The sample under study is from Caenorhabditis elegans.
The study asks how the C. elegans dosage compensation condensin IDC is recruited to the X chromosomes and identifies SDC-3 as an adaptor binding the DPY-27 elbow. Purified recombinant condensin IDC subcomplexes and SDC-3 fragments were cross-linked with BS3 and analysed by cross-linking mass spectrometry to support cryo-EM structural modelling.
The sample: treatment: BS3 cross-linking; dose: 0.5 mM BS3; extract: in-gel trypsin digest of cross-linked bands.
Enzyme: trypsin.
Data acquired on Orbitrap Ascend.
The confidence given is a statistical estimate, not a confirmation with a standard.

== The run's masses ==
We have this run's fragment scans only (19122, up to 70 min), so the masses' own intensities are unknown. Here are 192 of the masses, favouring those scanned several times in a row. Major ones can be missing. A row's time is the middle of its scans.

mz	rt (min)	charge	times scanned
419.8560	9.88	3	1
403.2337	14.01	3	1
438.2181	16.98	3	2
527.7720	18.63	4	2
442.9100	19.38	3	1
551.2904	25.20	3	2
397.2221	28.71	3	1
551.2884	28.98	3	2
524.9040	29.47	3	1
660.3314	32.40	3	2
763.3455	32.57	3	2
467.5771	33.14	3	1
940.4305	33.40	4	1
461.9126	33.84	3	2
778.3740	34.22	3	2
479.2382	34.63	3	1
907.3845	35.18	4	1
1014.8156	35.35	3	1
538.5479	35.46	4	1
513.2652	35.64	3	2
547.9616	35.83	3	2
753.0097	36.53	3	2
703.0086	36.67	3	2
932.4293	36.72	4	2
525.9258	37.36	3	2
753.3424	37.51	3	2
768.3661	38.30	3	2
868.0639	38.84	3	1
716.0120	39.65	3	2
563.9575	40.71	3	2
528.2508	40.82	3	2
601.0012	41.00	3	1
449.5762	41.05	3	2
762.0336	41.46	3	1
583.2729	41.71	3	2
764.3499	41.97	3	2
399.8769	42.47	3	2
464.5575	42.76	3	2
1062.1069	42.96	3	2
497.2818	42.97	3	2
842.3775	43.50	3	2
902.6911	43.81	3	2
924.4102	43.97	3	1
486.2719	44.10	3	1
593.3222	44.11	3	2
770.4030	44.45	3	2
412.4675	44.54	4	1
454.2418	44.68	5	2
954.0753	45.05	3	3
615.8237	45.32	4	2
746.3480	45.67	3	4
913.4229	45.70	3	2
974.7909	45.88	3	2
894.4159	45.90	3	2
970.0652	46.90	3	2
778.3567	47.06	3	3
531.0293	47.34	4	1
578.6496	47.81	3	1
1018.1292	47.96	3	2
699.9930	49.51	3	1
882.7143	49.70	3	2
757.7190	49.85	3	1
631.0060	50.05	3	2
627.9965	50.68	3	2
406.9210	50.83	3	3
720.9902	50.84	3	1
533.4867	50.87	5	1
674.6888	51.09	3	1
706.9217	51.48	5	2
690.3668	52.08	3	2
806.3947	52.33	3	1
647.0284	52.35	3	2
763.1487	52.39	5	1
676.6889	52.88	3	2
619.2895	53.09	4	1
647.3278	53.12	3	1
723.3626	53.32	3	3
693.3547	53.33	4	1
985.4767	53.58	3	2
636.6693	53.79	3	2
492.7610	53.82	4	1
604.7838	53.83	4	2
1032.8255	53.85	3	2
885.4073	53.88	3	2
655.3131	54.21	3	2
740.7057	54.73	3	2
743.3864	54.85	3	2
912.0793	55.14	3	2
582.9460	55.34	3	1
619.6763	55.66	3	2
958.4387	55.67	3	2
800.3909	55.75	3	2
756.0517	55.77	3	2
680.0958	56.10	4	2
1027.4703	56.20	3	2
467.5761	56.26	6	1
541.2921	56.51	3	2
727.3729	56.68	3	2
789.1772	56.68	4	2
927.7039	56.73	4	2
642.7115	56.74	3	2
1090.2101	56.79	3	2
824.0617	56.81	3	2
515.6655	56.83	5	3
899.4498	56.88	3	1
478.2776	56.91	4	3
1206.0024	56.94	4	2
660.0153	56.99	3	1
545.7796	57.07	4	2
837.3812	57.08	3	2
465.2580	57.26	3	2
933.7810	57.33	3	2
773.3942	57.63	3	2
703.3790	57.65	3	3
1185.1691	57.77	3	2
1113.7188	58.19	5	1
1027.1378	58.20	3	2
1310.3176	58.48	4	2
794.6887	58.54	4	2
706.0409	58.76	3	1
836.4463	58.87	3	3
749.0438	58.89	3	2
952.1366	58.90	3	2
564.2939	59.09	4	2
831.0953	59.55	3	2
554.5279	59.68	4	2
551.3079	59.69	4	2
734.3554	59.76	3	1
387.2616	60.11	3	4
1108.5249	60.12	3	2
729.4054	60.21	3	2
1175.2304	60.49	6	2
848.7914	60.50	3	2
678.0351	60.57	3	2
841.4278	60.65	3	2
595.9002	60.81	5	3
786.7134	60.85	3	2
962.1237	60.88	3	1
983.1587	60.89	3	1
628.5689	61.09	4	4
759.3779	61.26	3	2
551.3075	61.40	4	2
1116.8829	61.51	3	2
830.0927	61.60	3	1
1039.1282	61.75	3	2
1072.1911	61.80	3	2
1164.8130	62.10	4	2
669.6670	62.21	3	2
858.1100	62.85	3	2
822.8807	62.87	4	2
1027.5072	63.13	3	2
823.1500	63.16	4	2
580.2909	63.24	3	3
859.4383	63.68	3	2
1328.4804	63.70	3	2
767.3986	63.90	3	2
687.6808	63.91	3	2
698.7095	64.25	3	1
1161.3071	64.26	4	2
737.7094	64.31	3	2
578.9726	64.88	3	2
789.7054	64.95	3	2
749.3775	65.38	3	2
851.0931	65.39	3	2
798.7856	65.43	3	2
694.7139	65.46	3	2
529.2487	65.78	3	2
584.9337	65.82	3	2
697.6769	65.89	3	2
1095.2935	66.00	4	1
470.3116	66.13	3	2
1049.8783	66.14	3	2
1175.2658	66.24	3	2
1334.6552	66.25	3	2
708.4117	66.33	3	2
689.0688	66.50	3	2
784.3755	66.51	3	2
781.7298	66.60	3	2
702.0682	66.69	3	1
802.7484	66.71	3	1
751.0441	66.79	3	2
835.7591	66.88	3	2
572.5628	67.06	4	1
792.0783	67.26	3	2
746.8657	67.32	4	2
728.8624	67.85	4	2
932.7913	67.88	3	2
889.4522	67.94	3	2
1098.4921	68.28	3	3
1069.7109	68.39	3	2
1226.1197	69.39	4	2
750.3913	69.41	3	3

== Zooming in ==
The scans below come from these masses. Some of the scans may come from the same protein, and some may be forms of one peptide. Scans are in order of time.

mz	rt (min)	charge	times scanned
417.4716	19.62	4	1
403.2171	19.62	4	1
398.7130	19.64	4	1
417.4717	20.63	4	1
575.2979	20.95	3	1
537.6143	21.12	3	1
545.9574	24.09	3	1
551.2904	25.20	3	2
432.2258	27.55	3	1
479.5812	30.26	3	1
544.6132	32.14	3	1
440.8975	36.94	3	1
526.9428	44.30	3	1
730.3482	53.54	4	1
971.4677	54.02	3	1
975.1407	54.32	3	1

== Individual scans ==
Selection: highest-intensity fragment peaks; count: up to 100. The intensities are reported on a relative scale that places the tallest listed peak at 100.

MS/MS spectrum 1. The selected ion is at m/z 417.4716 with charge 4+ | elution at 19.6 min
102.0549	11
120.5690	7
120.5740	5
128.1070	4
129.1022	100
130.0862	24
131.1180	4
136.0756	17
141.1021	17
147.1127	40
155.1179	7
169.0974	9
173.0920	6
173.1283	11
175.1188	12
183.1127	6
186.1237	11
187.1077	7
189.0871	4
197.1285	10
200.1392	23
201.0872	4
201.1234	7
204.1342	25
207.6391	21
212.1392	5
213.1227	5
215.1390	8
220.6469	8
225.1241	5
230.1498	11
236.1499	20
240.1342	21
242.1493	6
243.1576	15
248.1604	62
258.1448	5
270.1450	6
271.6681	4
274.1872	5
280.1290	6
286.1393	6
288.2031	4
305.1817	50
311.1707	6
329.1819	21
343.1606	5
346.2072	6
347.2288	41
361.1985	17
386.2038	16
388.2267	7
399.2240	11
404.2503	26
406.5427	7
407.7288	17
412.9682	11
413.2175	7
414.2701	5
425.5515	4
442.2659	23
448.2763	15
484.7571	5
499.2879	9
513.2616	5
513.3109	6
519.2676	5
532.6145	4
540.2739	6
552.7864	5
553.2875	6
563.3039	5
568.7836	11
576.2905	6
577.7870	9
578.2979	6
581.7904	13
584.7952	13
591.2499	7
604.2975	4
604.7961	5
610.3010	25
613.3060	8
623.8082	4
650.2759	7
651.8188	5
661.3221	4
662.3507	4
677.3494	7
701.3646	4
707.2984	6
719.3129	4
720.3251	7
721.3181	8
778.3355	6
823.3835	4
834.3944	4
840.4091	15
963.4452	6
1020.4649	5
Identified fragments: 102.0549 is imm(E), 129.1022 is y1-H2O+, 130.0862 is y1-NH3+, 136.0756 is imm(Y), 147.1127 is y1+, 183.1127 is b2-NH3+, 200.1392 is b2+, 213.1227 is b4-NH3++, 230.1498 is y2-H2O+, 248.1604 is y2+, 311.1707 is b3-H2O+, 329.1819 is b3+, 347.2288 is y3+, 386.2038 is internal AEK[Carbamidomethyl], 412.9682 is precursor-H2O++++, 413.2175 is precursor-NH3++++, 414.2701 is a4+, 442.2659 is b4+, 448.2763 is y4+, 499.2879 is internal IAEK[Carbamidomethyl], 513.2616 is y8++, 532.6145 is y13+++, 552.7864 is b9++, 553.2875 is b9++ isotope, 563.3039 is y5+, 568.7836 is y9-H2O++, 577.7870 is y9++, 604.2975 is y10-H2O++, 604.7961 is y10-NH3++, 610.3010 is b10++, 613.3060 is y10++, 651.8188 is b11-H2O++, 677.3494 is y6+, 823.3835 is y7-NH3+, 840.4091 is y7+
Peptide call: AKEIAEK[Carbamidomethyl]YNDTVTK
Probability: 0.40
Alternatives: AKEIAE[Carbamidomethyl]KYNDTVTK 0.35
Source protein: Mitotic chromosome and X-chromosome-associated protein mix-1 (mix-1, Q09591), if the peptide is right

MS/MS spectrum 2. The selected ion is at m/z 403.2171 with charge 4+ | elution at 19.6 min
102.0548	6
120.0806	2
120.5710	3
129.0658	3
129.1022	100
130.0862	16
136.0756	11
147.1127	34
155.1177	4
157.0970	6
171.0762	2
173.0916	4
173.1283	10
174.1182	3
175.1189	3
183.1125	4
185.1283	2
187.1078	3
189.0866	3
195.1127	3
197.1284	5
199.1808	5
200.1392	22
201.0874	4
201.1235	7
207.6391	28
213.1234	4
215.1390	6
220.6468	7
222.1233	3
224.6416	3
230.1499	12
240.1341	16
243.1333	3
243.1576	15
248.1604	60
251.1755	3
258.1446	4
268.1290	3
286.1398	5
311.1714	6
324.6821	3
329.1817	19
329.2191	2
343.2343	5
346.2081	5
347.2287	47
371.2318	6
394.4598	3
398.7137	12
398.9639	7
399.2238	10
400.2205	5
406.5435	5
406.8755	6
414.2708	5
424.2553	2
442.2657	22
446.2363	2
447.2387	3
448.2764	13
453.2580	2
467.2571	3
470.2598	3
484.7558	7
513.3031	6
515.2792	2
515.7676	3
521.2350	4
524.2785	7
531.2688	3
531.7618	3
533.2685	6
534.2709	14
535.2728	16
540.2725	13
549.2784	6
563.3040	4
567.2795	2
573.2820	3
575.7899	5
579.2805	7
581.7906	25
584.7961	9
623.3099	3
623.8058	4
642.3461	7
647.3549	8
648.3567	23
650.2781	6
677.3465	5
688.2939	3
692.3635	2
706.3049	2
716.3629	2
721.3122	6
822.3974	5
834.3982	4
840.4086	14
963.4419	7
Identified fragments: 102.0548 is imm(E), 129.1022 is y1-H2O+, 130.0862 is y1-NH3+, 136.0756 is imm(Y), 147.1127 is y1+, 173.0916 is internal AE-CO, 173.1283 is internal TV-CO, 174.1182 is y3++, 183.1125 is b2-NH3+, 185.1283 is internal IA, 200.1392 is b2+, 201.0874 is internal AE, 201.1235 is internal TV, 213.1234 is b4-NH3++, 215.1390 is internal EI-CO, 224.6416 is y4++, 230.1499 is y2-H2O+, 240.1341 is internal KE-H2O, 243.1333 is internal EI, 248.1604 is y2+, 258.1446 is internal KE, 311.1714 is b3-H2O+, 329.1817 is b3+, 329.2191 is y3-H2O+, 347.2287 is y3+, 371.2318 is internal KEI, 398.7137 is precursor-H2O++++, 398.9639 is precursor-NH3++++, 414.2708 is a4+, 424.2553 is b4-H2O+, 442.2657 is b4+, 448.2764 is y4+, 467.2571 is b8++, 484.7558 is y8++, 513.3031 is b5+, 515.7676 is b9-NH3++, 521.2350 is internal KYND, 524.2785 is b9++, 540.2725 is y9-H2O++, 549.2784 is y9++, 563.3040 is y5+, 573.2820 is b10-NH3++, 575.7899 is y10-H2O++, 581.7906 is b10++, 584.7961 is y10++, 623.3099 is b11-H2O++, 623.8058 is b11-NH3++, 642.3461 is b6+, 677.3465 is y6+, 822.3974 is y7-H2O+, 840.4086 is y7+
Peptide call: AKEIAEKYNDTVTK
Probability: 0.99
Source protein: Mitotic chromosome and X-chromosome-associated protein mix-1 (mix-1, Q09591)

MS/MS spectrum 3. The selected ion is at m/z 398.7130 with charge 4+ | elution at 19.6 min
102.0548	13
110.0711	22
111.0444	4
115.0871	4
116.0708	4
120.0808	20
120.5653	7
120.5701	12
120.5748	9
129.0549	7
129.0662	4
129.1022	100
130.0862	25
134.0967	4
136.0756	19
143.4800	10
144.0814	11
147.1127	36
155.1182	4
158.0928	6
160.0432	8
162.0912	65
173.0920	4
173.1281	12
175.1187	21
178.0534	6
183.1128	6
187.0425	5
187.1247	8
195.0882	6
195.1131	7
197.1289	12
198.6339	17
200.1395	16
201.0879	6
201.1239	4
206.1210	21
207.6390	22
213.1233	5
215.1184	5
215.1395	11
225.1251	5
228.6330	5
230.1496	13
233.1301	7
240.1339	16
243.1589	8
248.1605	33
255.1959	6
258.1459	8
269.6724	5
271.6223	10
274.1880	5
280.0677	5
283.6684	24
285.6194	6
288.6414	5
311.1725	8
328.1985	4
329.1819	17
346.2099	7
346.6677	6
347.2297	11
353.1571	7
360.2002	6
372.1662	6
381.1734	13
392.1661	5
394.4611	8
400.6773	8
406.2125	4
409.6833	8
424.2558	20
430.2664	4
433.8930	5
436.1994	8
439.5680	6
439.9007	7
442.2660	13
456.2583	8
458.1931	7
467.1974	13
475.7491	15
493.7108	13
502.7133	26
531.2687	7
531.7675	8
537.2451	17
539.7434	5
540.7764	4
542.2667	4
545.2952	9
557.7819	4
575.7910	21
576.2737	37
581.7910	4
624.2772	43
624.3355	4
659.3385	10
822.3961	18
Against scan 2, the neutral mass is about 18.02 Da lighter. The peaks in common include that scan's b2+, b3+, b4+, b10++, y1+, y2+ and y3+. Moved by the same mass, divided by the ion's charge: scan 2's y4+ to 430.2664, y5+ to 545.2952, y6+ to 659.3385, y7+ to 822.3961, y8++ to 475.7491.
Identified fragments: 102.0548 is imm(E), 116.0708 is y2-NH3++, 129.1022 is y1-H2O+, 130.0862 is y1-NH3+, 136.0756 is imm(Y), 147.1127 is y1+, 183.1128 is b2-NH3+, 200.1395 is b2+, 213.1233 is b4-NH3++, 230.1496 is y2-H2O+, 248.1605 is y2+, 311.1725 is b3-H2O+, 329.1819 is b3+, 347.2297 is y3+, 394.4611 is precursor-NH3++++, 424.2558 is b4-H2O+, 430.2664 is y4+, 442.2660 is b4+, 475.7491 is y8++, 531.2687 is y9-H2O++, 531.7675 is y9-H2O++ isotope, 545.2952 is y5+, 575.7910 is y10++, 581.7910 is b10++, 624.3355 is b6-H2O+, 659.3385 is y6+, 822.3961 is y7+
Peptide call: AKEIAEKYNDT[Dehydrated]VTK
Probability: 0.85
Source protein: Mitotic chromosome and X-chromosome-associated protein mix-1 (mix-1, Q09591)

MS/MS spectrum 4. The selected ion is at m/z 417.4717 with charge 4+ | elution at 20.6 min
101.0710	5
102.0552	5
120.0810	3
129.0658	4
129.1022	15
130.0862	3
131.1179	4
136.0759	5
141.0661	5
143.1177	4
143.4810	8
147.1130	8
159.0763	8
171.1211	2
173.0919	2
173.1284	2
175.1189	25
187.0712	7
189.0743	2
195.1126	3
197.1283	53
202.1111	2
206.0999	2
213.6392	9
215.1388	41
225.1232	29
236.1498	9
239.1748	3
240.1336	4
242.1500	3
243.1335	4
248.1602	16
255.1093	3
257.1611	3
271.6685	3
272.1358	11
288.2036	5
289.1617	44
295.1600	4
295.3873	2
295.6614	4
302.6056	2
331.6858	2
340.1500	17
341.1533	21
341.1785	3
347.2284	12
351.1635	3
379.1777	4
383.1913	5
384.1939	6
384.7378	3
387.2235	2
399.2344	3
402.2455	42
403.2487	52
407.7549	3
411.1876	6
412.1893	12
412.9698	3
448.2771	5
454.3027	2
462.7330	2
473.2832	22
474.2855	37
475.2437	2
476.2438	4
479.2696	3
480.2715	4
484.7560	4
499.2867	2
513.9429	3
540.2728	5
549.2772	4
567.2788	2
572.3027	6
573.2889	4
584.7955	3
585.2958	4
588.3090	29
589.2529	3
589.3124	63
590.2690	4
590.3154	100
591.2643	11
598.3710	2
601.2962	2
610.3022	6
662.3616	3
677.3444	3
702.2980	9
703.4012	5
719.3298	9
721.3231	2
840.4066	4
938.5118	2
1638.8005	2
Identified fragments: 101.0710 is a1+, 102.0552 is imm(E), 120.0810 is b2-H2O++, 129.0658 is b1+, 129.1022 is y1-H2O+, 130.0862 is y1-NH3+, 136.0759 is imm(Y), 147.1130 is y1+, 240.1336 is b2-NH3+, 248.1602 is y2+, 257.1611 is b2+, 341.1785 is b6-H2O++, 347.2284 is y3+, 412.9698 is precursor-H2O++++, 448.2771 is y4+, 476.2438 is y8-NH3++, 484.7560 is y8++, 499.2867 is b4+, 540.2728 is y9-H2O++, 549.2772 is y9++, 584.7955 is y10++, 585.2958 is y10++ isotope, 601.2962 is b10-H2O++, 610.3022 is b10++, 677.3444 is y6+, 840.4066 is y7+
Peptide call: [Carbamidomethyl]-AKEIAEKYNDTVTK
Probability: 0.30
Alternatives: AK[Carbamidomethyl]EIAEKYNDTVTK 0.05
Source protein: Mitotic chromosome and X-chromosome-associated protein mix-1 (mix-1, Q09591), if the peptide is right

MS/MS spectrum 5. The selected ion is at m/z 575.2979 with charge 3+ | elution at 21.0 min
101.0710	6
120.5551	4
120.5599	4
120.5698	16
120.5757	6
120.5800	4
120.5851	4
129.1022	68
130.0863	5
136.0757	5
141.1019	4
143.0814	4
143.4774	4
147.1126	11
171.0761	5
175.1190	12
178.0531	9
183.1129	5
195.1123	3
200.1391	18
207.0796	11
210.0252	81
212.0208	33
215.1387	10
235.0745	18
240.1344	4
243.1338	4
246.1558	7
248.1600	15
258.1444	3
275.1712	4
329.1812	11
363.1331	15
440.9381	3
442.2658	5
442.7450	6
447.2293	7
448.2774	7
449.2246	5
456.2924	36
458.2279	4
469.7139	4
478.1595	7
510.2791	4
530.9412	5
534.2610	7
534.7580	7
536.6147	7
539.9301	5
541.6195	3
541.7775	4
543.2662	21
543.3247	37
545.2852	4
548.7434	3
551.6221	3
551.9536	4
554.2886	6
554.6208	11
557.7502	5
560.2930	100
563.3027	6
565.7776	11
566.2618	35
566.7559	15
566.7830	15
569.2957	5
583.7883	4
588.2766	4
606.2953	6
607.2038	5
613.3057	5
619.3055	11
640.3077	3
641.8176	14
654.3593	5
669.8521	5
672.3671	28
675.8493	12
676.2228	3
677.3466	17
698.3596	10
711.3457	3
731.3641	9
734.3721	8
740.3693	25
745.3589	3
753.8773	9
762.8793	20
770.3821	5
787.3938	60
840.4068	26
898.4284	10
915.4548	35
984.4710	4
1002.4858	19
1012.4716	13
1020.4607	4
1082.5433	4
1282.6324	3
Compared with scan 2, the neutral mass is about 114.03 Da heavier. Shared peaks include scan 2's b3+, b4+, y1+, y2+, y4+, y5+, y6+ and y7+. Shifted by that mass, divided by the ion's charge: that scan's y8++ to 541.7775, y9++ to 606.2953, y10++ to 641.8176.
Identified fragments: 129.1022 is y1-H2O+, 130.0863 is y1-NH3+, 136.0757 is imm(Y), 147.1126 is y1+, 183.1129 is b2-NH3+, 200.1391 is b2+, 248.1600 is y2+, 329.1812 is b3+, 442.2658 is b4+, 442.7450 is b7++, 448.2774 is y4+, 541.7775 is y8++, 545.2852 is y5-H2O+, 551.6221 is y13+++, 551.9536 is y13+++ isotope, 563.3027 is y5+, 569.2957 is precursor-H2O+++, 606.2953 is y9++, 641.8176 is y10++, 677.3466 is y6+, 698.3596 is y11++, 753.8773 is y12-H2O++, 762.8793 is y12++, 840.4068 is y7+, 1082.5433 is y8+, 1282.6324 is y10+
Peptide call: AKEIAEK[Glutaryl]YNDTVTK
Probability: 0.70
Source protein: Mitotic chromosome and X-chromosome-associated protein mix-1 (mix-1, Q09591), if the peptide is right

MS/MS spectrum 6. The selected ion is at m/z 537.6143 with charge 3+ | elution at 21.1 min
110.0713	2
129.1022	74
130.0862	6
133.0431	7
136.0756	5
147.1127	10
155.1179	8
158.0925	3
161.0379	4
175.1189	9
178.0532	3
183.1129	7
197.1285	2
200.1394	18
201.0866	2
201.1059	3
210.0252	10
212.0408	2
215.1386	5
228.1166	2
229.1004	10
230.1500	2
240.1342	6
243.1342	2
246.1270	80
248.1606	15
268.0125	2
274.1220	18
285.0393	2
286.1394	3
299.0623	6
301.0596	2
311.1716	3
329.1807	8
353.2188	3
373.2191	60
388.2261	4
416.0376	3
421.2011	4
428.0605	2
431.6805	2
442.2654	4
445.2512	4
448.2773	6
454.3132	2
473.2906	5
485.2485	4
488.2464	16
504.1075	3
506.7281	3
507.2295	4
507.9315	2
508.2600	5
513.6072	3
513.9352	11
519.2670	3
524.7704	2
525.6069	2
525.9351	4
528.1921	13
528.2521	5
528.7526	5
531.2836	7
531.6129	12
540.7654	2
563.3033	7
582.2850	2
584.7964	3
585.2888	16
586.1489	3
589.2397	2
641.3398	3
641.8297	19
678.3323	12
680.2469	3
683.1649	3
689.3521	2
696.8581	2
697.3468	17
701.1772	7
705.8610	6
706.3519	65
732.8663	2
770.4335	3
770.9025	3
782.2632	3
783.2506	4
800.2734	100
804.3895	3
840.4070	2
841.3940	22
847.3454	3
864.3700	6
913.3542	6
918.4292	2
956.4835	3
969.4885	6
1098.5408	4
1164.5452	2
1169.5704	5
Relative to scan 2, the neutral mass is about 0.98 Da heavier. The peaks in common include scan 2's b2+, b3+, b4+, y1+, y2+, y4+ and y5+. Shifted by that mass, divided by the ion's charge: that scan's b9++ to 524.7704, b10++ to 582.2850, y6+ to 678.3323, y7+ to 841.3940, y8++ to 485.2485.
Identified fragments: 129.1022 is y1-H2O+, 130.0862 is y1-NH3+, 136.0756 is imm(Y), 147.1127 is y1+, 183.1129 is b2-NH3+, 200.1394 is b2+, 230.1500 is y2-H2O+, 248.1606 is y2+, 311.1716 is b3-H2O+, 329.1807 is b3+, 421.2011 is y7++, 442.2654 is b4+, 448.2773 is y4+, 485.2485 is y8++, 513.9352 is y13+++, 524.7704 is b9++, 531.6129 is precursor-H2O+++, 540.7654 is y9-H2O++, 563.3033 is y5+, 582.2850 is b10++, 585.2888 is y10++, 641.8297 is y11++, 678.3323 is y6+, 697.3468 is y12-H2O++, 706.3519 is y12++, 732.8663 is b13++, 841.3940 is y7+, 969.4885 is y8+, 1098.5408 is y9+, 1169.5704 is y10+
Peptide call: AKEIAEKYN[Deamidated]DTVTK
Probability: 0.99
Source protein: Mitotic chromosome and X-chromosome-associated protein mix-1 (mix-1, Q09591)

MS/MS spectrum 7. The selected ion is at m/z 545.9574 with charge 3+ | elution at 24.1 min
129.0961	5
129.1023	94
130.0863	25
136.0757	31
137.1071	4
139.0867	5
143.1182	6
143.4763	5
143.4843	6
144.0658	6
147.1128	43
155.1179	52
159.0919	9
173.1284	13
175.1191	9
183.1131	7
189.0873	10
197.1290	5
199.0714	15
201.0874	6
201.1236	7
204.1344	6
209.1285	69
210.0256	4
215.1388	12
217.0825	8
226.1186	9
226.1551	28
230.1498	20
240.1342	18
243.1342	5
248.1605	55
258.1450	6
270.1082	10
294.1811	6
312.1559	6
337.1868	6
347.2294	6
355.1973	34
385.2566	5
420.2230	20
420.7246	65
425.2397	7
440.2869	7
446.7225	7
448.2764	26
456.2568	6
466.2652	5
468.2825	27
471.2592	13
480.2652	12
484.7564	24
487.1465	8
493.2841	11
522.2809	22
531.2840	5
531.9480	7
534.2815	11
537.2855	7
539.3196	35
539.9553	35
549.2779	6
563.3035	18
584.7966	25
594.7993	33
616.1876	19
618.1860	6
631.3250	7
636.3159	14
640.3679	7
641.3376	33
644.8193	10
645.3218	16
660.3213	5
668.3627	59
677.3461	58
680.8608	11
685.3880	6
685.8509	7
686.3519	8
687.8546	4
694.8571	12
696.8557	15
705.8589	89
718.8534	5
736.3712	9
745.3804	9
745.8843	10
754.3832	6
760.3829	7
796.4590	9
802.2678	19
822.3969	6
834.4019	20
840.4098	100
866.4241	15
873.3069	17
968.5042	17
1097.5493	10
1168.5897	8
Against scan 2, the neutral mass is about 26.01 Da heavier. The peaks in common include that scan's y3+, y4+, y5+, y6+, y7+, y8++, y9++ and y10++. Shifted by that mass: scan 2's b2+ to 226.1551, b3+ to 355.1973, b4+ to 468.2825, b5+ to 539.3196, b6+ to 668.3627.
Identified fragments: 129.1023 is y1-H2O+, 130.0863 is y1-NH3+, 136.0757 is imm(Y), 147.1128 is y1+, 173.1284 is internal TV-CO, 183.1131 is internal TV-H2O, 189.0873 is internal DT-CO, 199.0714 is internal DT-H2O, 201.0874 is internal AE, 201.1236 is internal TV, 209.1285 is b2-NH3+, 215.1388 is internal EI-CO, 217.0825 is internal DT, 226.1551 is b2+, 230.1498 is y2-H2O+, 240.1342 is internal KE-H2O, 243.1342 is internal EI, 248.1605 is y2+, 258.1450 is internal KE, 337.1868 is b3-H2O+, 347.2294 is y3+, 355.1973 is b3+, 440.2869 is a4+, 448.2764 is y4+, 468.2825 is b4+, 471.2592 is b8-H2O++, 480.2652 is b8++, 484.7564 is y8++, 537.2855 is b9++, 539.3196 is b5+, 539.9553 is precursor-H2O+++, 549.2779 is y9++, 563.3035 is y5+, 584.7966 is y10++, 594.7993 is b10++, 636.3159 is b11-H2O++, 640.3679 is a6+, 641.3376 is y11++, 645.3218 is b11++, 660.3213 is y6-NH3+, 668.3627 is b6+, 677.3461 is y6+, 685.8509 is b12-H2O++, 686.3519 is b12-H2O++ isotope, 694.8571 is b12++, 696.8557 is y12-H2O++, 705.8589 is y12++, 736.3712 is b13-H2O++, 745.3804 is b13++, 745.8843 is b13++ isotope, 796.4590 is b7+, 822.3969 is y7-H2O+, 840.4098 is y7+, 968.5042 is y8+, 1097.5493 is y9+, 1168.5897 is y10+
Peptide call: [Delta:H(2)C(2)]-AKEIAEKYNDTVTK
Probability: 0.80
Source protein: Mitotic chromosome and X-chromosome-associated protein mix-1 (mix-1, Q09591), if the peptide is right

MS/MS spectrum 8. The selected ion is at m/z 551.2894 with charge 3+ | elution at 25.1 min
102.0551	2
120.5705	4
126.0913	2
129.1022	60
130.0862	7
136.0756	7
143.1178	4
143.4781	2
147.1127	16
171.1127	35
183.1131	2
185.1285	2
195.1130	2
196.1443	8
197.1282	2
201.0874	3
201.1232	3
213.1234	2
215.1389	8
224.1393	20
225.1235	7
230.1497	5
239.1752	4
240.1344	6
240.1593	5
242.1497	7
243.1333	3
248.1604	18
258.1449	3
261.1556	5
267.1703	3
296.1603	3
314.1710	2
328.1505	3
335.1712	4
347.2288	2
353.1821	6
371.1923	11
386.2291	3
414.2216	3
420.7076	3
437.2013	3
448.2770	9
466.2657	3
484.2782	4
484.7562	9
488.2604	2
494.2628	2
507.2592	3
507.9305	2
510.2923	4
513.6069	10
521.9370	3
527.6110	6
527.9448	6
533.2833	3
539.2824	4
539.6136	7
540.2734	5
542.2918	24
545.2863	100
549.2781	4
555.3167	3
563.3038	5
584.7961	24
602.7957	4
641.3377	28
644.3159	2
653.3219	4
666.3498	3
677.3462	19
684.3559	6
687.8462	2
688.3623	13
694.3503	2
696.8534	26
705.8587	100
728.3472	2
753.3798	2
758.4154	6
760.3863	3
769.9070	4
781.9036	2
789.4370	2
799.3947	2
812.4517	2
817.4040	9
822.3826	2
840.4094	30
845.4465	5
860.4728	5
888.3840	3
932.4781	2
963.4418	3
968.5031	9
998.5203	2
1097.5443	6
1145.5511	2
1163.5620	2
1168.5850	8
Compared with scan 2, this peptide measures about 42.01 Da heavier. Recurring here: scan 2's y3+, y4+, y5+, y6+, y7+, y8++, y9++ and y10++. Moved by the same mass: scan 2's b2+ to 242.1497, b3+ to 371.1923, b4+ to 484.2782, b5+ to 555.3167, b6+ to 684.3559.
Identified fragments: 102.0551 is imm(E), 129.1022 is y1-H2O+, 130.0862 is y1-NH3+, 136.0756 is imm(Y), 147.1127 is y1+, 183.1131 is internal TV-H2O, 185.1285 is internal IA, 201.0874 is internal AE, 201.1232 is internal TV, 215.1389 is internal EI-CO, 224.1393 is b2-H2O+, 225.1235 is b2-NH3+, 230.1497 is y2-H2O+, 240.1344 is internal KE-H2O, 242.1497 is b2+, 243.1333 is internal EI, 248.1604 is y2+, 258.1449 is internal KE, 296.1603 is internal EIA-H2O, 314.1710 is internal EIA, 347.2288 is y3+, 353.1821 is b3-H2O+, 371.1923 is b3+, 420.7076 is y7++, 448.2770 is y4+, 466.2657 is b4-H2O+, 484.2782 is b4+, 484.7562 is y8++, 488.2604 is b8++, 513.6069 is y13+++, 540.2734 is y9-H2O++, 545.2863 is b9++, 549.2781 is y9++, 555.3167 is b5+, 563.3038 is y5+, 584.7961 is y10++, 602.7957 is b10++, 641.3377 is y11++, 644.3159 is b11-H2O++, 653.3219 is b11++, 666.3498 is b6-H2O+, 677.3462 is y6+, 684.3559 is b6+, 696.8534 is y12-H2O++, 705.8587 is y12++, 753.3798 is b13++, 769.9070 is y13++, 812.4517 is b7+, 840.4094 is y7+, 968.5031 is y8+, 1097.5443 is y9+, 1168.5850 is y10+
Peptide call: [Acetyl]-AKEIAEKYNDTVTK
Probability: 0.75
Source protein: Mitotic chromosome and X-chromosome-associated protein mix-1 (mix-1, Q09591), if the peptide is right

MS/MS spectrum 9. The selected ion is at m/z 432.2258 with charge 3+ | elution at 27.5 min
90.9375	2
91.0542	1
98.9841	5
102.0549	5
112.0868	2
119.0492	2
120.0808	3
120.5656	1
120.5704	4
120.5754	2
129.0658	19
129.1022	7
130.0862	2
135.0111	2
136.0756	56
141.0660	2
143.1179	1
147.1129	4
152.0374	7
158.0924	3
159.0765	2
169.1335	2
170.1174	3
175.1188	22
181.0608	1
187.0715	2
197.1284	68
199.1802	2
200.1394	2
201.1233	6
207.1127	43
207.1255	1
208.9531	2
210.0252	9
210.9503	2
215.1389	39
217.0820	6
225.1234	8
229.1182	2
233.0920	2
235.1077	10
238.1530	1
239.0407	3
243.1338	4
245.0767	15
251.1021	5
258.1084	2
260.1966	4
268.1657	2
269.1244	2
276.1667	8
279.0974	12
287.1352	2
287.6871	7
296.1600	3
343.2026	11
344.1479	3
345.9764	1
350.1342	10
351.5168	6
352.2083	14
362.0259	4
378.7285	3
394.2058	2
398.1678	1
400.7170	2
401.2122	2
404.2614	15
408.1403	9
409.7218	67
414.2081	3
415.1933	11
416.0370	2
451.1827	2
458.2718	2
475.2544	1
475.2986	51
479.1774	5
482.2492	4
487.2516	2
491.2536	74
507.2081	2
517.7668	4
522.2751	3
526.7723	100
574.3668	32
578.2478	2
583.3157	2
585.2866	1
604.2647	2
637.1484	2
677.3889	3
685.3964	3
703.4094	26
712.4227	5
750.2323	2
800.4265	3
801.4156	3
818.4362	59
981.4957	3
Identified fragments: 102.0549 is a1+, 112.0868 is imm(R-NH3), 136.0756 is imm(Y), 158.0924 is y1-NH3+, 175.1188 is y1+, 200.1394 is internal AK, 201.1233 is internal EV-CO, 207.1127 is internal AY-CO, 215.1389 is a2+, 217.0820 is internal DE-CO, 225.1234 is b2-H2O+, 229.1182 is internal EV, 235.1077 is internal AY, 238.1530 is y4++, 243.1338 is b2+, 245.0767 is internal DE, 251.1021 is internal YD-CO, 276.1667 is y2+, 279.0974 is internal YD, 287.6871 is y5++, 296.1600 is b3-H2O+, 343.2026 is y6-H2O++, 344.1479 is internal DEV, 350.1342 is internal AYD, 351.5168 is y9+++, 352.2083 is y6++, 400.7170 is y7-H2O++, 401.2122 is y7-NH3++, 404.2614 is y3+, 408.1403 is internal YDE, 409.7218 is y7++, 458.2718 is y4-NH3+, 475.2986 is y4+, 479.1774 is internal AYDE, 482.2492 is y8-H2O++, 491.2536 is y8++, 507.2081 is internal YDEV, 517.7668 is y9-H2O++, 526.7723 is y9++, 574.3668 is y5+, 583.3157 is y10++, 685.3964 is y6-H2O+, 703.4094 is y6+, 800.4265 is y7-H2O+, 801.4156 is y7-NH3+, 818.4362 is y7+, 981.4957 is y8+
Peptide call: EIAYDEVAKTR
Probability: 0.99
Source protein: Mitotic chromosome and X-chromosome-associated protein mix-1 (mix-1, Q09591)

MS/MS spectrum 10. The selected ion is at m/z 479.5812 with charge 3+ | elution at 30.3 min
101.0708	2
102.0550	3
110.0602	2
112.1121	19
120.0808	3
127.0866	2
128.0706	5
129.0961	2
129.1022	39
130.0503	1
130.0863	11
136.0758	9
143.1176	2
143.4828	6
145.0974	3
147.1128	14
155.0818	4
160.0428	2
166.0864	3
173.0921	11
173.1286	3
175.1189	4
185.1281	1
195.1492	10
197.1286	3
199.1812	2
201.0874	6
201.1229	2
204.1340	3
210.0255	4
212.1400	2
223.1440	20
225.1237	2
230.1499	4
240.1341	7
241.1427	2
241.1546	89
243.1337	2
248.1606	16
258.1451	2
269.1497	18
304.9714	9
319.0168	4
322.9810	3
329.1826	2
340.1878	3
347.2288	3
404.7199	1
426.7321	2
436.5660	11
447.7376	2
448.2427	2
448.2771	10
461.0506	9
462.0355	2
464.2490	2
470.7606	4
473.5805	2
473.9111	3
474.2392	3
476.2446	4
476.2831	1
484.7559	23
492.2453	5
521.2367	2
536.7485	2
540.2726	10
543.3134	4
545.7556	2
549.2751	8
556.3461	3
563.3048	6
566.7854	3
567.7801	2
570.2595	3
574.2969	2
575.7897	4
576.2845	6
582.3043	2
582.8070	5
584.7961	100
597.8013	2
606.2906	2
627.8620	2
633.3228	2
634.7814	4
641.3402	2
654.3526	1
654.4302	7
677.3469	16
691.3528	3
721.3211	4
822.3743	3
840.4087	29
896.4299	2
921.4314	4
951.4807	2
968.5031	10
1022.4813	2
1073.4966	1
Against scan 2, the neutral mass is about 173.12 Da lighter. The peaks in common include scan 2's y3+, y4+, y5+, y6+, y7+, y8++, y9++ and y10++. Moved by the same mass: that scan's b4+ to 269.1497 (b2+ here), b5+ to 340.1878 (b3+ here).
Identified fragments: 102.0550 is imm(E), 128.0706 is a1+, 129.1022 is y1-H2O+, 130.0863 is y1-NH3+, 136.0758 is imm(Y), 147.1128 is y1+, 173.0921 is internal AE-CO, 173.1286 is internal TV-CO, 185.1281 is internal IA, 201.0874 is internal AE, 201.1229 is internal TV, 230.1499 is y2-H2O+, 240.1341 is internal EK-H2O, 241.1546 is a2+, 248.1606 is y2+, 258.1451 is internal EK, 269.1497 is b2+, 329.1826 is internal AEK, 340.1878 is b3+, 347.2288 is y3+, 448.2771 is y4+, 473.5805 is precursor-H2O+++, 473.9111 is precursor-H2O+++ isotope, 476.2446 is y8-NH3++, 484.7559 is y8++, 492.2453 is internal AEKY, 521.2367 is internal KYND, 536.7485 is b9-H2O++, 540.2726 is y9-H2O++, 545.7556 is b9++, 549.2751 is y9++, 563.3048 is y5+, 575.7897 is y10-H2O++, 576.2845 is y10-NH3++, 584.7961 is y10++, 641.3402 is y11++, 677.3469 is y6+, 840.4087 is y7+, 951.4807 is y8-NH3+, 968.5031 is y8+
Peptide call: [Delta:H(2)C(2)]-EIAEKYNDTVTK
Probability: 0.90
Source protein: Mitotic chromosome and X-chromosome-associated protein mix-1 (mix-1, Q09591)

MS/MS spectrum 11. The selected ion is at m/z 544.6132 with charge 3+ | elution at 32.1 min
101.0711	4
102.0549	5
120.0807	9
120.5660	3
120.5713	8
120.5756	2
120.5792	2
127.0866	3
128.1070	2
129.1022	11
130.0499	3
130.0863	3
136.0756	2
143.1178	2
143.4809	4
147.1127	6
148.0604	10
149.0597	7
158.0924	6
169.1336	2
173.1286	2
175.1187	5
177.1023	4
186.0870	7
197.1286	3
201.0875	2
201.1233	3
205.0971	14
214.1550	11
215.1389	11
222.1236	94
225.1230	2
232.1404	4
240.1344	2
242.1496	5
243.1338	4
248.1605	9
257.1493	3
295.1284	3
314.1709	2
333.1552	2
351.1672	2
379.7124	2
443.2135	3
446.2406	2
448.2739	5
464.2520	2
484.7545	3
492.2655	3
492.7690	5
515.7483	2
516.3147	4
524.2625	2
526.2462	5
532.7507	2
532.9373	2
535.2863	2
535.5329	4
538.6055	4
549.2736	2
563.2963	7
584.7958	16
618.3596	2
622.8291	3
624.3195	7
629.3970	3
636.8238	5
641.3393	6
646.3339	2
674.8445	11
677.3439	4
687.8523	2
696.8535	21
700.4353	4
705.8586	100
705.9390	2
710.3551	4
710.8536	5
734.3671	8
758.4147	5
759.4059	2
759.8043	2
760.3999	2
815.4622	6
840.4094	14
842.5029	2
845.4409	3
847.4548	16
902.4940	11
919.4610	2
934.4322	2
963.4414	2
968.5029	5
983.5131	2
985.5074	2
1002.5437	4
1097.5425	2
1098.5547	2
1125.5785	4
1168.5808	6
Identified fragments: none made
Peptide call: none found

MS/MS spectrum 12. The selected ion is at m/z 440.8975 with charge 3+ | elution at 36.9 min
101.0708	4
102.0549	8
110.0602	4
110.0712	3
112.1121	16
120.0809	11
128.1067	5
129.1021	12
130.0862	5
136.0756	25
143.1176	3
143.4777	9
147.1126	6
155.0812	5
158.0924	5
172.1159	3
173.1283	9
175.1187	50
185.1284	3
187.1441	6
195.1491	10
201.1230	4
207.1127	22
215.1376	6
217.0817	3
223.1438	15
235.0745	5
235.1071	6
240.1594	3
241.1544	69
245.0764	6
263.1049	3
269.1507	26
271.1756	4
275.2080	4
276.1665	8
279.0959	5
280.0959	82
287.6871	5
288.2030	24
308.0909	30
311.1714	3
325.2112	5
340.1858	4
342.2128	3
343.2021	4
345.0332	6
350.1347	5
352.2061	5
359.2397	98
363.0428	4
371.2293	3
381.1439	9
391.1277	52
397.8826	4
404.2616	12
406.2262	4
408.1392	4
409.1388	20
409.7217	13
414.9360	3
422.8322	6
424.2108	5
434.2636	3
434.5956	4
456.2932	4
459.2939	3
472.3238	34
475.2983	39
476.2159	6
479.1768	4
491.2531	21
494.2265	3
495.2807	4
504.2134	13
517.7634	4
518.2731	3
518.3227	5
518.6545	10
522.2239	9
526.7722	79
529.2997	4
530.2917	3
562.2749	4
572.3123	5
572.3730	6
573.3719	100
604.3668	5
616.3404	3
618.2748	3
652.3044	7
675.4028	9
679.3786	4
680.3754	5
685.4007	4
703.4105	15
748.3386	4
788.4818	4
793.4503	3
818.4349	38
Against scan 9, the neutral mass is about 26.02 Da heavier. The peaks in common include that scan's y4+, y5++, y6+, y6++, y7+, y7++, y8++ and y9++. Moved by the same mass: scan 9's b2+ to 269.1507.
Identified fragments: 102.0549 is imm(E), 136.0756 is imm(Y), 158.0924 is y1-NH3+, 175.1187 is y1+, 241.1544 is a2+, 269.1507 is b2+, 276.1665 is y2+, 287.6871 is y5++, 340.1858 is b3+, 343.2021 is y6-H2O++, 350.1347 is internal AYD, 352.2061 is y6++, 404.2616 is y3+, 408.1392 is internal YDE, 409.7217 is y7++, 475.2983 is y4+, 479.1768 is internal AYDE, 491.2531 is y8++, 517.7634 is y9-H2O++, 526.7722 is y9++, 618.2748 is b5+, 685.4007 is y6-H2O+, 703.4105 is y6+, 818.4349 is y7+
Peptide call: [Delta:H(2)C(2)]-EIAYDEVAKTR
Probability: 0.85
Source protein: Mitotic chromosome and X-chromosome-associated protein mix-1 (mix-1, Q09591)

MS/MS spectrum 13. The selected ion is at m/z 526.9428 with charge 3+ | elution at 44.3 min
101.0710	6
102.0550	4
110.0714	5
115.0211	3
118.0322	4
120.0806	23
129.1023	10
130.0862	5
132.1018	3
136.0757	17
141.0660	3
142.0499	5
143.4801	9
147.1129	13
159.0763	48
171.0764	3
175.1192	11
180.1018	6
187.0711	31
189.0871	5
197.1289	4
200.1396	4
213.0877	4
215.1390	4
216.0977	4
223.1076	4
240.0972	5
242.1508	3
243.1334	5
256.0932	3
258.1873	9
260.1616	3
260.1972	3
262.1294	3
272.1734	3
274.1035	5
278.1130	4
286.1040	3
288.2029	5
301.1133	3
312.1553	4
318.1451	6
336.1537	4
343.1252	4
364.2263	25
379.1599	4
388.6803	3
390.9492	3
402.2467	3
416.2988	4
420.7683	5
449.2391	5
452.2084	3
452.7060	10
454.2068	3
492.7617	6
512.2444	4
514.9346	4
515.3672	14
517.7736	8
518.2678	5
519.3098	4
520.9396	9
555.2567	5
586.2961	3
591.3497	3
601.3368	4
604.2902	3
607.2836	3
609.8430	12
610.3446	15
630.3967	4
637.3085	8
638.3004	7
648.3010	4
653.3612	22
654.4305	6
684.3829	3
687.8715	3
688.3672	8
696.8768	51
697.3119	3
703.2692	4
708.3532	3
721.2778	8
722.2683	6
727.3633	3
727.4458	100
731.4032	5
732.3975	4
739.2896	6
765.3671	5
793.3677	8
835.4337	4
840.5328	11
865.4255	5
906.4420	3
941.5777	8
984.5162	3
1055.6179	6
Identified fragments: 136.0757 is imm(Y), 159.0763 is a2+, 175.1192 is y1+, 187.0711 is b2+, 197.1289 is internal TL-H2O, 200.1396 is y3-NH3++, 213.0877 is internal PD, 215.1390 is internal TL, 216.0977 is internal NT, 256.0932 is b3-H2O+, 258.1873 is y4++, 274.1035 is b3+, 278.1130 is internal YN, 288.2029 is y2+, 312.1553 is internal PDV, 343.1252 is b4-H2O+, 364.2263 is y6++, 379.1599 is internal YNT, 416.2988 is y3+, 420.7683 is y7++, 515.3672 is y4+, 519.3098 is y9-H2O++, 520.9396 is precursor-H2O+++, 601.3368 is y10-NH3++, 609.8430 is y10++, 610.3446 is y10++ isotope, 630.3967 is y5+, 637.3085 is b12-H2O++, 653.3612 is y11++, 687.8715 is y12-H2O++, 688.3672 is y12-NH3++, 696.8768 is y12++, 721.2778 is b7-H2O+, 722.2683 is b7-NH3+, 727.4458 is y6+, 732.3975 is y13++, 739.2896 is b7+, 840.5328 is y7+, 941.5777 is y8+, 1055.6179 is y9+
Peptide call: N[Deamidated]ASSYNTLPDVKLR
Probability: 0.99
Source protein: Mitotic chromosome and X-chromosome-associated protein mix-1 (mix-1, Q09591)

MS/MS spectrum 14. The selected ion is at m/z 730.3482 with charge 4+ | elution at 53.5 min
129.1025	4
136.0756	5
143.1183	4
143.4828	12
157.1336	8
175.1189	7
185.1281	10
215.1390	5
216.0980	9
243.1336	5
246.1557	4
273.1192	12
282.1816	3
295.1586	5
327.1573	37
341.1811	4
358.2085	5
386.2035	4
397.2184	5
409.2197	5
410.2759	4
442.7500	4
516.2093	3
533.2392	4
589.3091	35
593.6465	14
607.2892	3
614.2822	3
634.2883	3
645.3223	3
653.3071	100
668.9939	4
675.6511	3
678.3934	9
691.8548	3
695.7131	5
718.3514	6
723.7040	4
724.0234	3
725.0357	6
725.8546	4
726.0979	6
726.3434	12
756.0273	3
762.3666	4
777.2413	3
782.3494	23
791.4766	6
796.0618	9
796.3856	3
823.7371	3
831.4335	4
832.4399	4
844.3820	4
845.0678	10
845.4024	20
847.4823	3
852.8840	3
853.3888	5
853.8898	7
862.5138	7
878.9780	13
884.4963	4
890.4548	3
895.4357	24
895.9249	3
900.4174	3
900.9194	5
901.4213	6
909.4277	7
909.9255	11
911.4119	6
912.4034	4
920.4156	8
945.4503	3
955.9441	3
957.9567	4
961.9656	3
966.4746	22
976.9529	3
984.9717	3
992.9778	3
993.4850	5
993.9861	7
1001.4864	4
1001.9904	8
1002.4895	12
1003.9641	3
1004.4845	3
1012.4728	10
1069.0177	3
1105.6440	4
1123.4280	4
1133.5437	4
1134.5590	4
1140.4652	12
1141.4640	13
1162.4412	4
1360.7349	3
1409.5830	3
Identified fragments: 136.0756 is imm(Y), 157.1336 is internal AL-CO, 175.1189 is y1+, 185.1281 is internal AL, 215.1390 is internal LE-CO, 216.0980 is b2+, 243.1336 is internal LE, 246.1557 is y2+, 273.1192 is b3+, 282.1816 is internal PAL, 295.1586 is y5-CH4SO++, 327.1573 is y5++, 358.2085 is a4+, 386.2035 is b4+, 397.2184 is internal PGNK, 409.2197 is y3+, 410.2759 is internal KPAL, 589.3091 is y5-CH4SO+, 653.3071 is y5+, 718.3514 is y6-CH4SO+, 725.8546 is precursor-H2O++++, 726.0979 is precursor-NH3++++, 726.3434 is precursor-NH3++++ isotope, 782.3494 is y6+, 831.4335 is y7-CH4SO+, 832.4399 is y7-CH4SO+ isotope, 845.0678 is y23+++, 845.4024 is y23+++ isotope, 878.9780 is y16++, 895.4357 is y7+, 911.4119 is b18-H2O++, 920.4156 is b18++, 966.4746 is y8+, 976.9529 is b19++, 1003.9641 is b20-NH3++, 1012.4728 is b20++, 1069.0177 is b21++, 1133.5437 is b22++, 1162.4412 is b11+, 1360.7349 is y12+
Peptide call: TNGIMTGGYNDPGNKPALIALEPM[Oxidation]YAR, carrying a potassium ion in place of a proton (+37.956 Da) at an undetermined site
Probability: 0.90
Source protein: Mitotic chromosome and X-chromosome-associated protein mix-1 (mix-1, Q09591)

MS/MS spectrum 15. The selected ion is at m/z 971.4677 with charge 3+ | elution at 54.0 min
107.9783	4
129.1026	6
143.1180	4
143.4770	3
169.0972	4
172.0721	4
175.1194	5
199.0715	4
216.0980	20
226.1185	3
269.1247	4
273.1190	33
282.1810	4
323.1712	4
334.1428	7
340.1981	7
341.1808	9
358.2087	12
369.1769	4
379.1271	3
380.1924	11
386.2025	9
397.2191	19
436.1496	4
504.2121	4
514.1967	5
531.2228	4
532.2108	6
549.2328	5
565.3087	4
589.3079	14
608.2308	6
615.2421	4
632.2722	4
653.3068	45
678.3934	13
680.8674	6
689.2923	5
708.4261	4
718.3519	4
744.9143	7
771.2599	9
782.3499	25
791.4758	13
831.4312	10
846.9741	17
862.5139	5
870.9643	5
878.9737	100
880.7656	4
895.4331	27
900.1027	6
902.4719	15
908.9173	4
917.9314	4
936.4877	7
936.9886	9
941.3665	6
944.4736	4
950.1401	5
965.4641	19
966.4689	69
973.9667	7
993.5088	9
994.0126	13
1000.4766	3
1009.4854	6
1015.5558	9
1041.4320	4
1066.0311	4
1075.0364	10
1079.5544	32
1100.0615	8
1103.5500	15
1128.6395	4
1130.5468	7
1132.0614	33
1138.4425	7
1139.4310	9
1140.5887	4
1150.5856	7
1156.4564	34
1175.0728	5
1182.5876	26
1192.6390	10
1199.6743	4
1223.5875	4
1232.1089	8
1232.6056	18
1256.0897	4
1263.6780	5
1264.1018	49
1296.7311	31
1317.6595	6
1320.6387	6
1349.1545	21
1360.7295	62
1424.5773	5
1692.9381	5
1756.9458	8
Against scan 14, this peptide measures about 5.98 Da lighter. Shared peaks include that scan's b4+, y1+, y5+, y6+, y7+, y8+, y12+ and y16++. Shifted by that mass, divided by the ion's charge: that scan's b11+ to 1156.4564, b19++ to 973.9667, b20++ to 1009.4854, b21++ to 1066.0311, b22++ to 1130.5468.
Identified fragments: 169.0972 is internal PA, 172.0721 is internal NG, 175.1194 is y1+, 199.0715 is b2-NH3+, 216.0980 is b2+, 269.1247 is internal PGN, 273.1190 is b3+, 282.1810 is internal PAL, 334.1428 is internal GIM[Dioxidation], 340.1981 is internal NKP, 358.2087 is a4+, 369.1769 is b4-NH3+, 379.1271 is internal M[Dioxidation]TGG, 386.2025 is b4+, 397.2191 is internal PGNK, 531.2228 is b5-H2O+, 532.2108 is b5-NH3+, 549.2328 is b5+, 565.3087 is internal PGNKPA, 589.3079 is y5-CH4SO+, 632.2722 is b6-H2O+, 653.3068 is y5+, 680.8674 is y12++, 689.2923 is b7-H2O+, 718.3519 is y6-CH4SO+, 744.9143 is y13++, 782.3499 is y6+, 831.4312 is y7-CH4SO+, 846.9741 is y16-CH4SO++, 878.9737 is y16++, 880.7656 is y24+++, 895.4331 is y7+, 902.4719 is y8-CH4SO+, 908.9173 is b18-NH3++, 936.4877 is y17++, 936.9886 is y17++ isotope, 950.1401 is precursor-CH4SO+++, 965.4641 is precursor-H2O+++, 966.4689 is y8+, 973.9667 is b19++, 993.5088 is y18++, 994.0126 is y18++ isotope, 1000.4766 is b20-H2O++, 1009.4854 is b20++, 1015.5558 is y9-CH4SO+, 1041.4320 is b10+, 1066.0311 is b21++, 1075.0364 is y19++, 1079.5544 is y9+, 1100.0615 is y21-CH4SO++, 1103.5500 is y20++, 1128.6395 is y10-CH4SO+, 1130.5468 is b22++, 1132.0614 is y21++, 1138.4425 is b11-H2O+, 1139.4310 is b11-NH3+, 1150.5856 is y22-CH4SO++, 1156.4564 is b11+, 1182.5876 is y22++, 1192.6390 is y10+, 1199.6743 is y11-CH4SO+, 1232.1089 is y23-CH4SO++, 1232.6056 is y23-CH4SO++ isotope, 1263.6780 is y11+, 1264.1018 is y23++, 1296.7311 is y12-CH4SO+, 1320.6387 is y24++, 1349.1545 is y25++, 1360.7295 is y12+, 1424.5773 is b14+, 1692.9381 is y16-CH4SO+, 1756.9458 is y16+
Peptide call: TNGIM[Dioxidation]TGGYNDPGNKPALIALEPM[Oxidation]YAR
Probability: 0.90
Source protein: Mitotic chromosome and X-chromosome-associated protein mix-1 (mix-1, Q09591)

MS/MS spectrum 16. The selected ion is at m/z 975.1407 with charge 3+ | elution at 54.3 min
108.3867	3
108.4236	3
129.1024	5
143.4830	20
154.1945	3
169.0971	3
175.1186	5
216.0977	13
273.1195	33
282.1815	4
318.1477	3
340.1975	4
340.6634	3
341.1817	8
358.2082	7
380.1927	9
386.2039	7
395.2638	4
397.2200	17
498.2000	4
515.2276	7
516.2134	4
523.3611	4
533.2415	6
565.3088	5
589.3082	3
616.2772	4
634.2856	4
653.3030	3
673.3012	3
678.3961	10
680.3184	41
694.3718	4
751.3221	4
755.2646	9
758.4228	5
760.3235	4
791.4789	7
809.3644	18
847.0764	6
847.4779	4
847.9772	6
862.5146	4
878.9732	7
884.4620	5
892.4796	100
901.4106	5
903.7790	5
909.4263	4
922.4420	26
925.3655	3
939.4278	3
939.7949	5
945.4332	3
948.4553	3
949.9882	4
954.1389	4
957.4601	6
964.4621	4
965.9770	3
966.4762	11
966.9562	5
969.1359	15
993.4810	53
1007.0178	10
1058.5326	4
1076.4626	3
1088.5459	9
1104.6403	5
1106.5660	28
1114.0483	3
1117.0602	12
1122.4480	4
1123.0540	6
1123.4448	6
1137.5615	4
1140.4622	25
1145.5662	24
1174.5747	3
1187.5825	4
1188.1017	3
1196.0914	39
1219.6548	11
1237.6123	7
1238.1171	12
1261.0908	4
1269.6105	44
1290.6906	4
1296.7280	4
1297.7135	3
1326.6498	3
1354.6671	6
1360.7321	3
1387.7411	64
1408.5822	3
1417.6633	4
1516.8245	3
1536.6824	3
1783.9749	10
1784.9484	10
Identified fragments: none made
Peptide call: no reliable match

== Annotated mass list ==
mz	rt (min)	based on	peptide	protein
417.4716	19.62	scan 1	AKEIAEK[Carbamidomethyl]YNDTVTK (only a guess)	mix-1, if the peptide is right
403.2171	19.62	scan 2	AKEIAEKYNDTVTK	mix-1
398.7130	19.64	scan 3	AKEIAEKYNDT[Dehydrated]VTK	mix-1
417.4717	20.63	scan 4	[Carbamidomethyl]-AKEIAEKYNDTVTK (only a guess)	mix-1, if the peptide is right
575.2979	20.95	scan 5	AKEIAEK[Glutaryl]YNDTVTK (uncertain)	mix-1, if the peptide is right
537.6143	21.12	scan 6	AKEIAEKYN[Deamidated]DTVTK	mix-1
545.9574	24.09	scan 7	[Delta:H(2)C(2)]-AKEIAEKYNDTVTK (uncertain)	mix-1, if the peptide is right
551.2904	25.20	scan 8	[Acetyl]-AKEIAEKYNDTVTK (uncertain)	mix-1, if the peptide is right
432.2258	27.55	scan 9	EIAYDEVAKTR	mix-1
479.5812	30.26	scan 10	[Delta:H(2)C(2)]-EIAEKYNDTVTK	mix-1
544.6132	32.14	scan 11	unknown	-
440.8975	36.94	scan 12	[Delta:H(2)C(2)]-EIAYDEVAKTR	mix-1
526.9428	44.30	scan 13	N[Deamidated]ASSYNTLPDVKLR	mix-1
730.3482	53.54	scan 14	TNGIMTGGYNDPGNKPALIALEPM[Oxidation]YAR and a potassium ion in place of a proton (+37.956 Da), position not fixed by the fragments	mix-1
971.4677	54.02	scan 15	TNGIM[Dioxidation]TGGYNDPGNKPALIALEPM[Oxidation]YAR	mix-1
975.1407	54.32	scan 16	unknown	-

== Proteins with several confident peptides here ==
- Scans 2, 3, 6, 9, 10, 12, 13, 14 and 15: 5 peptides of Mitotic chromosome and X-chromosome-associated protein mix-1 (mix-1, Q09591). These scans cover residues 591-604, 606-619, 652-662 and 673-699 of its 1244 residues. Scans 1, 4, 5, 7 and 8 may belong here too.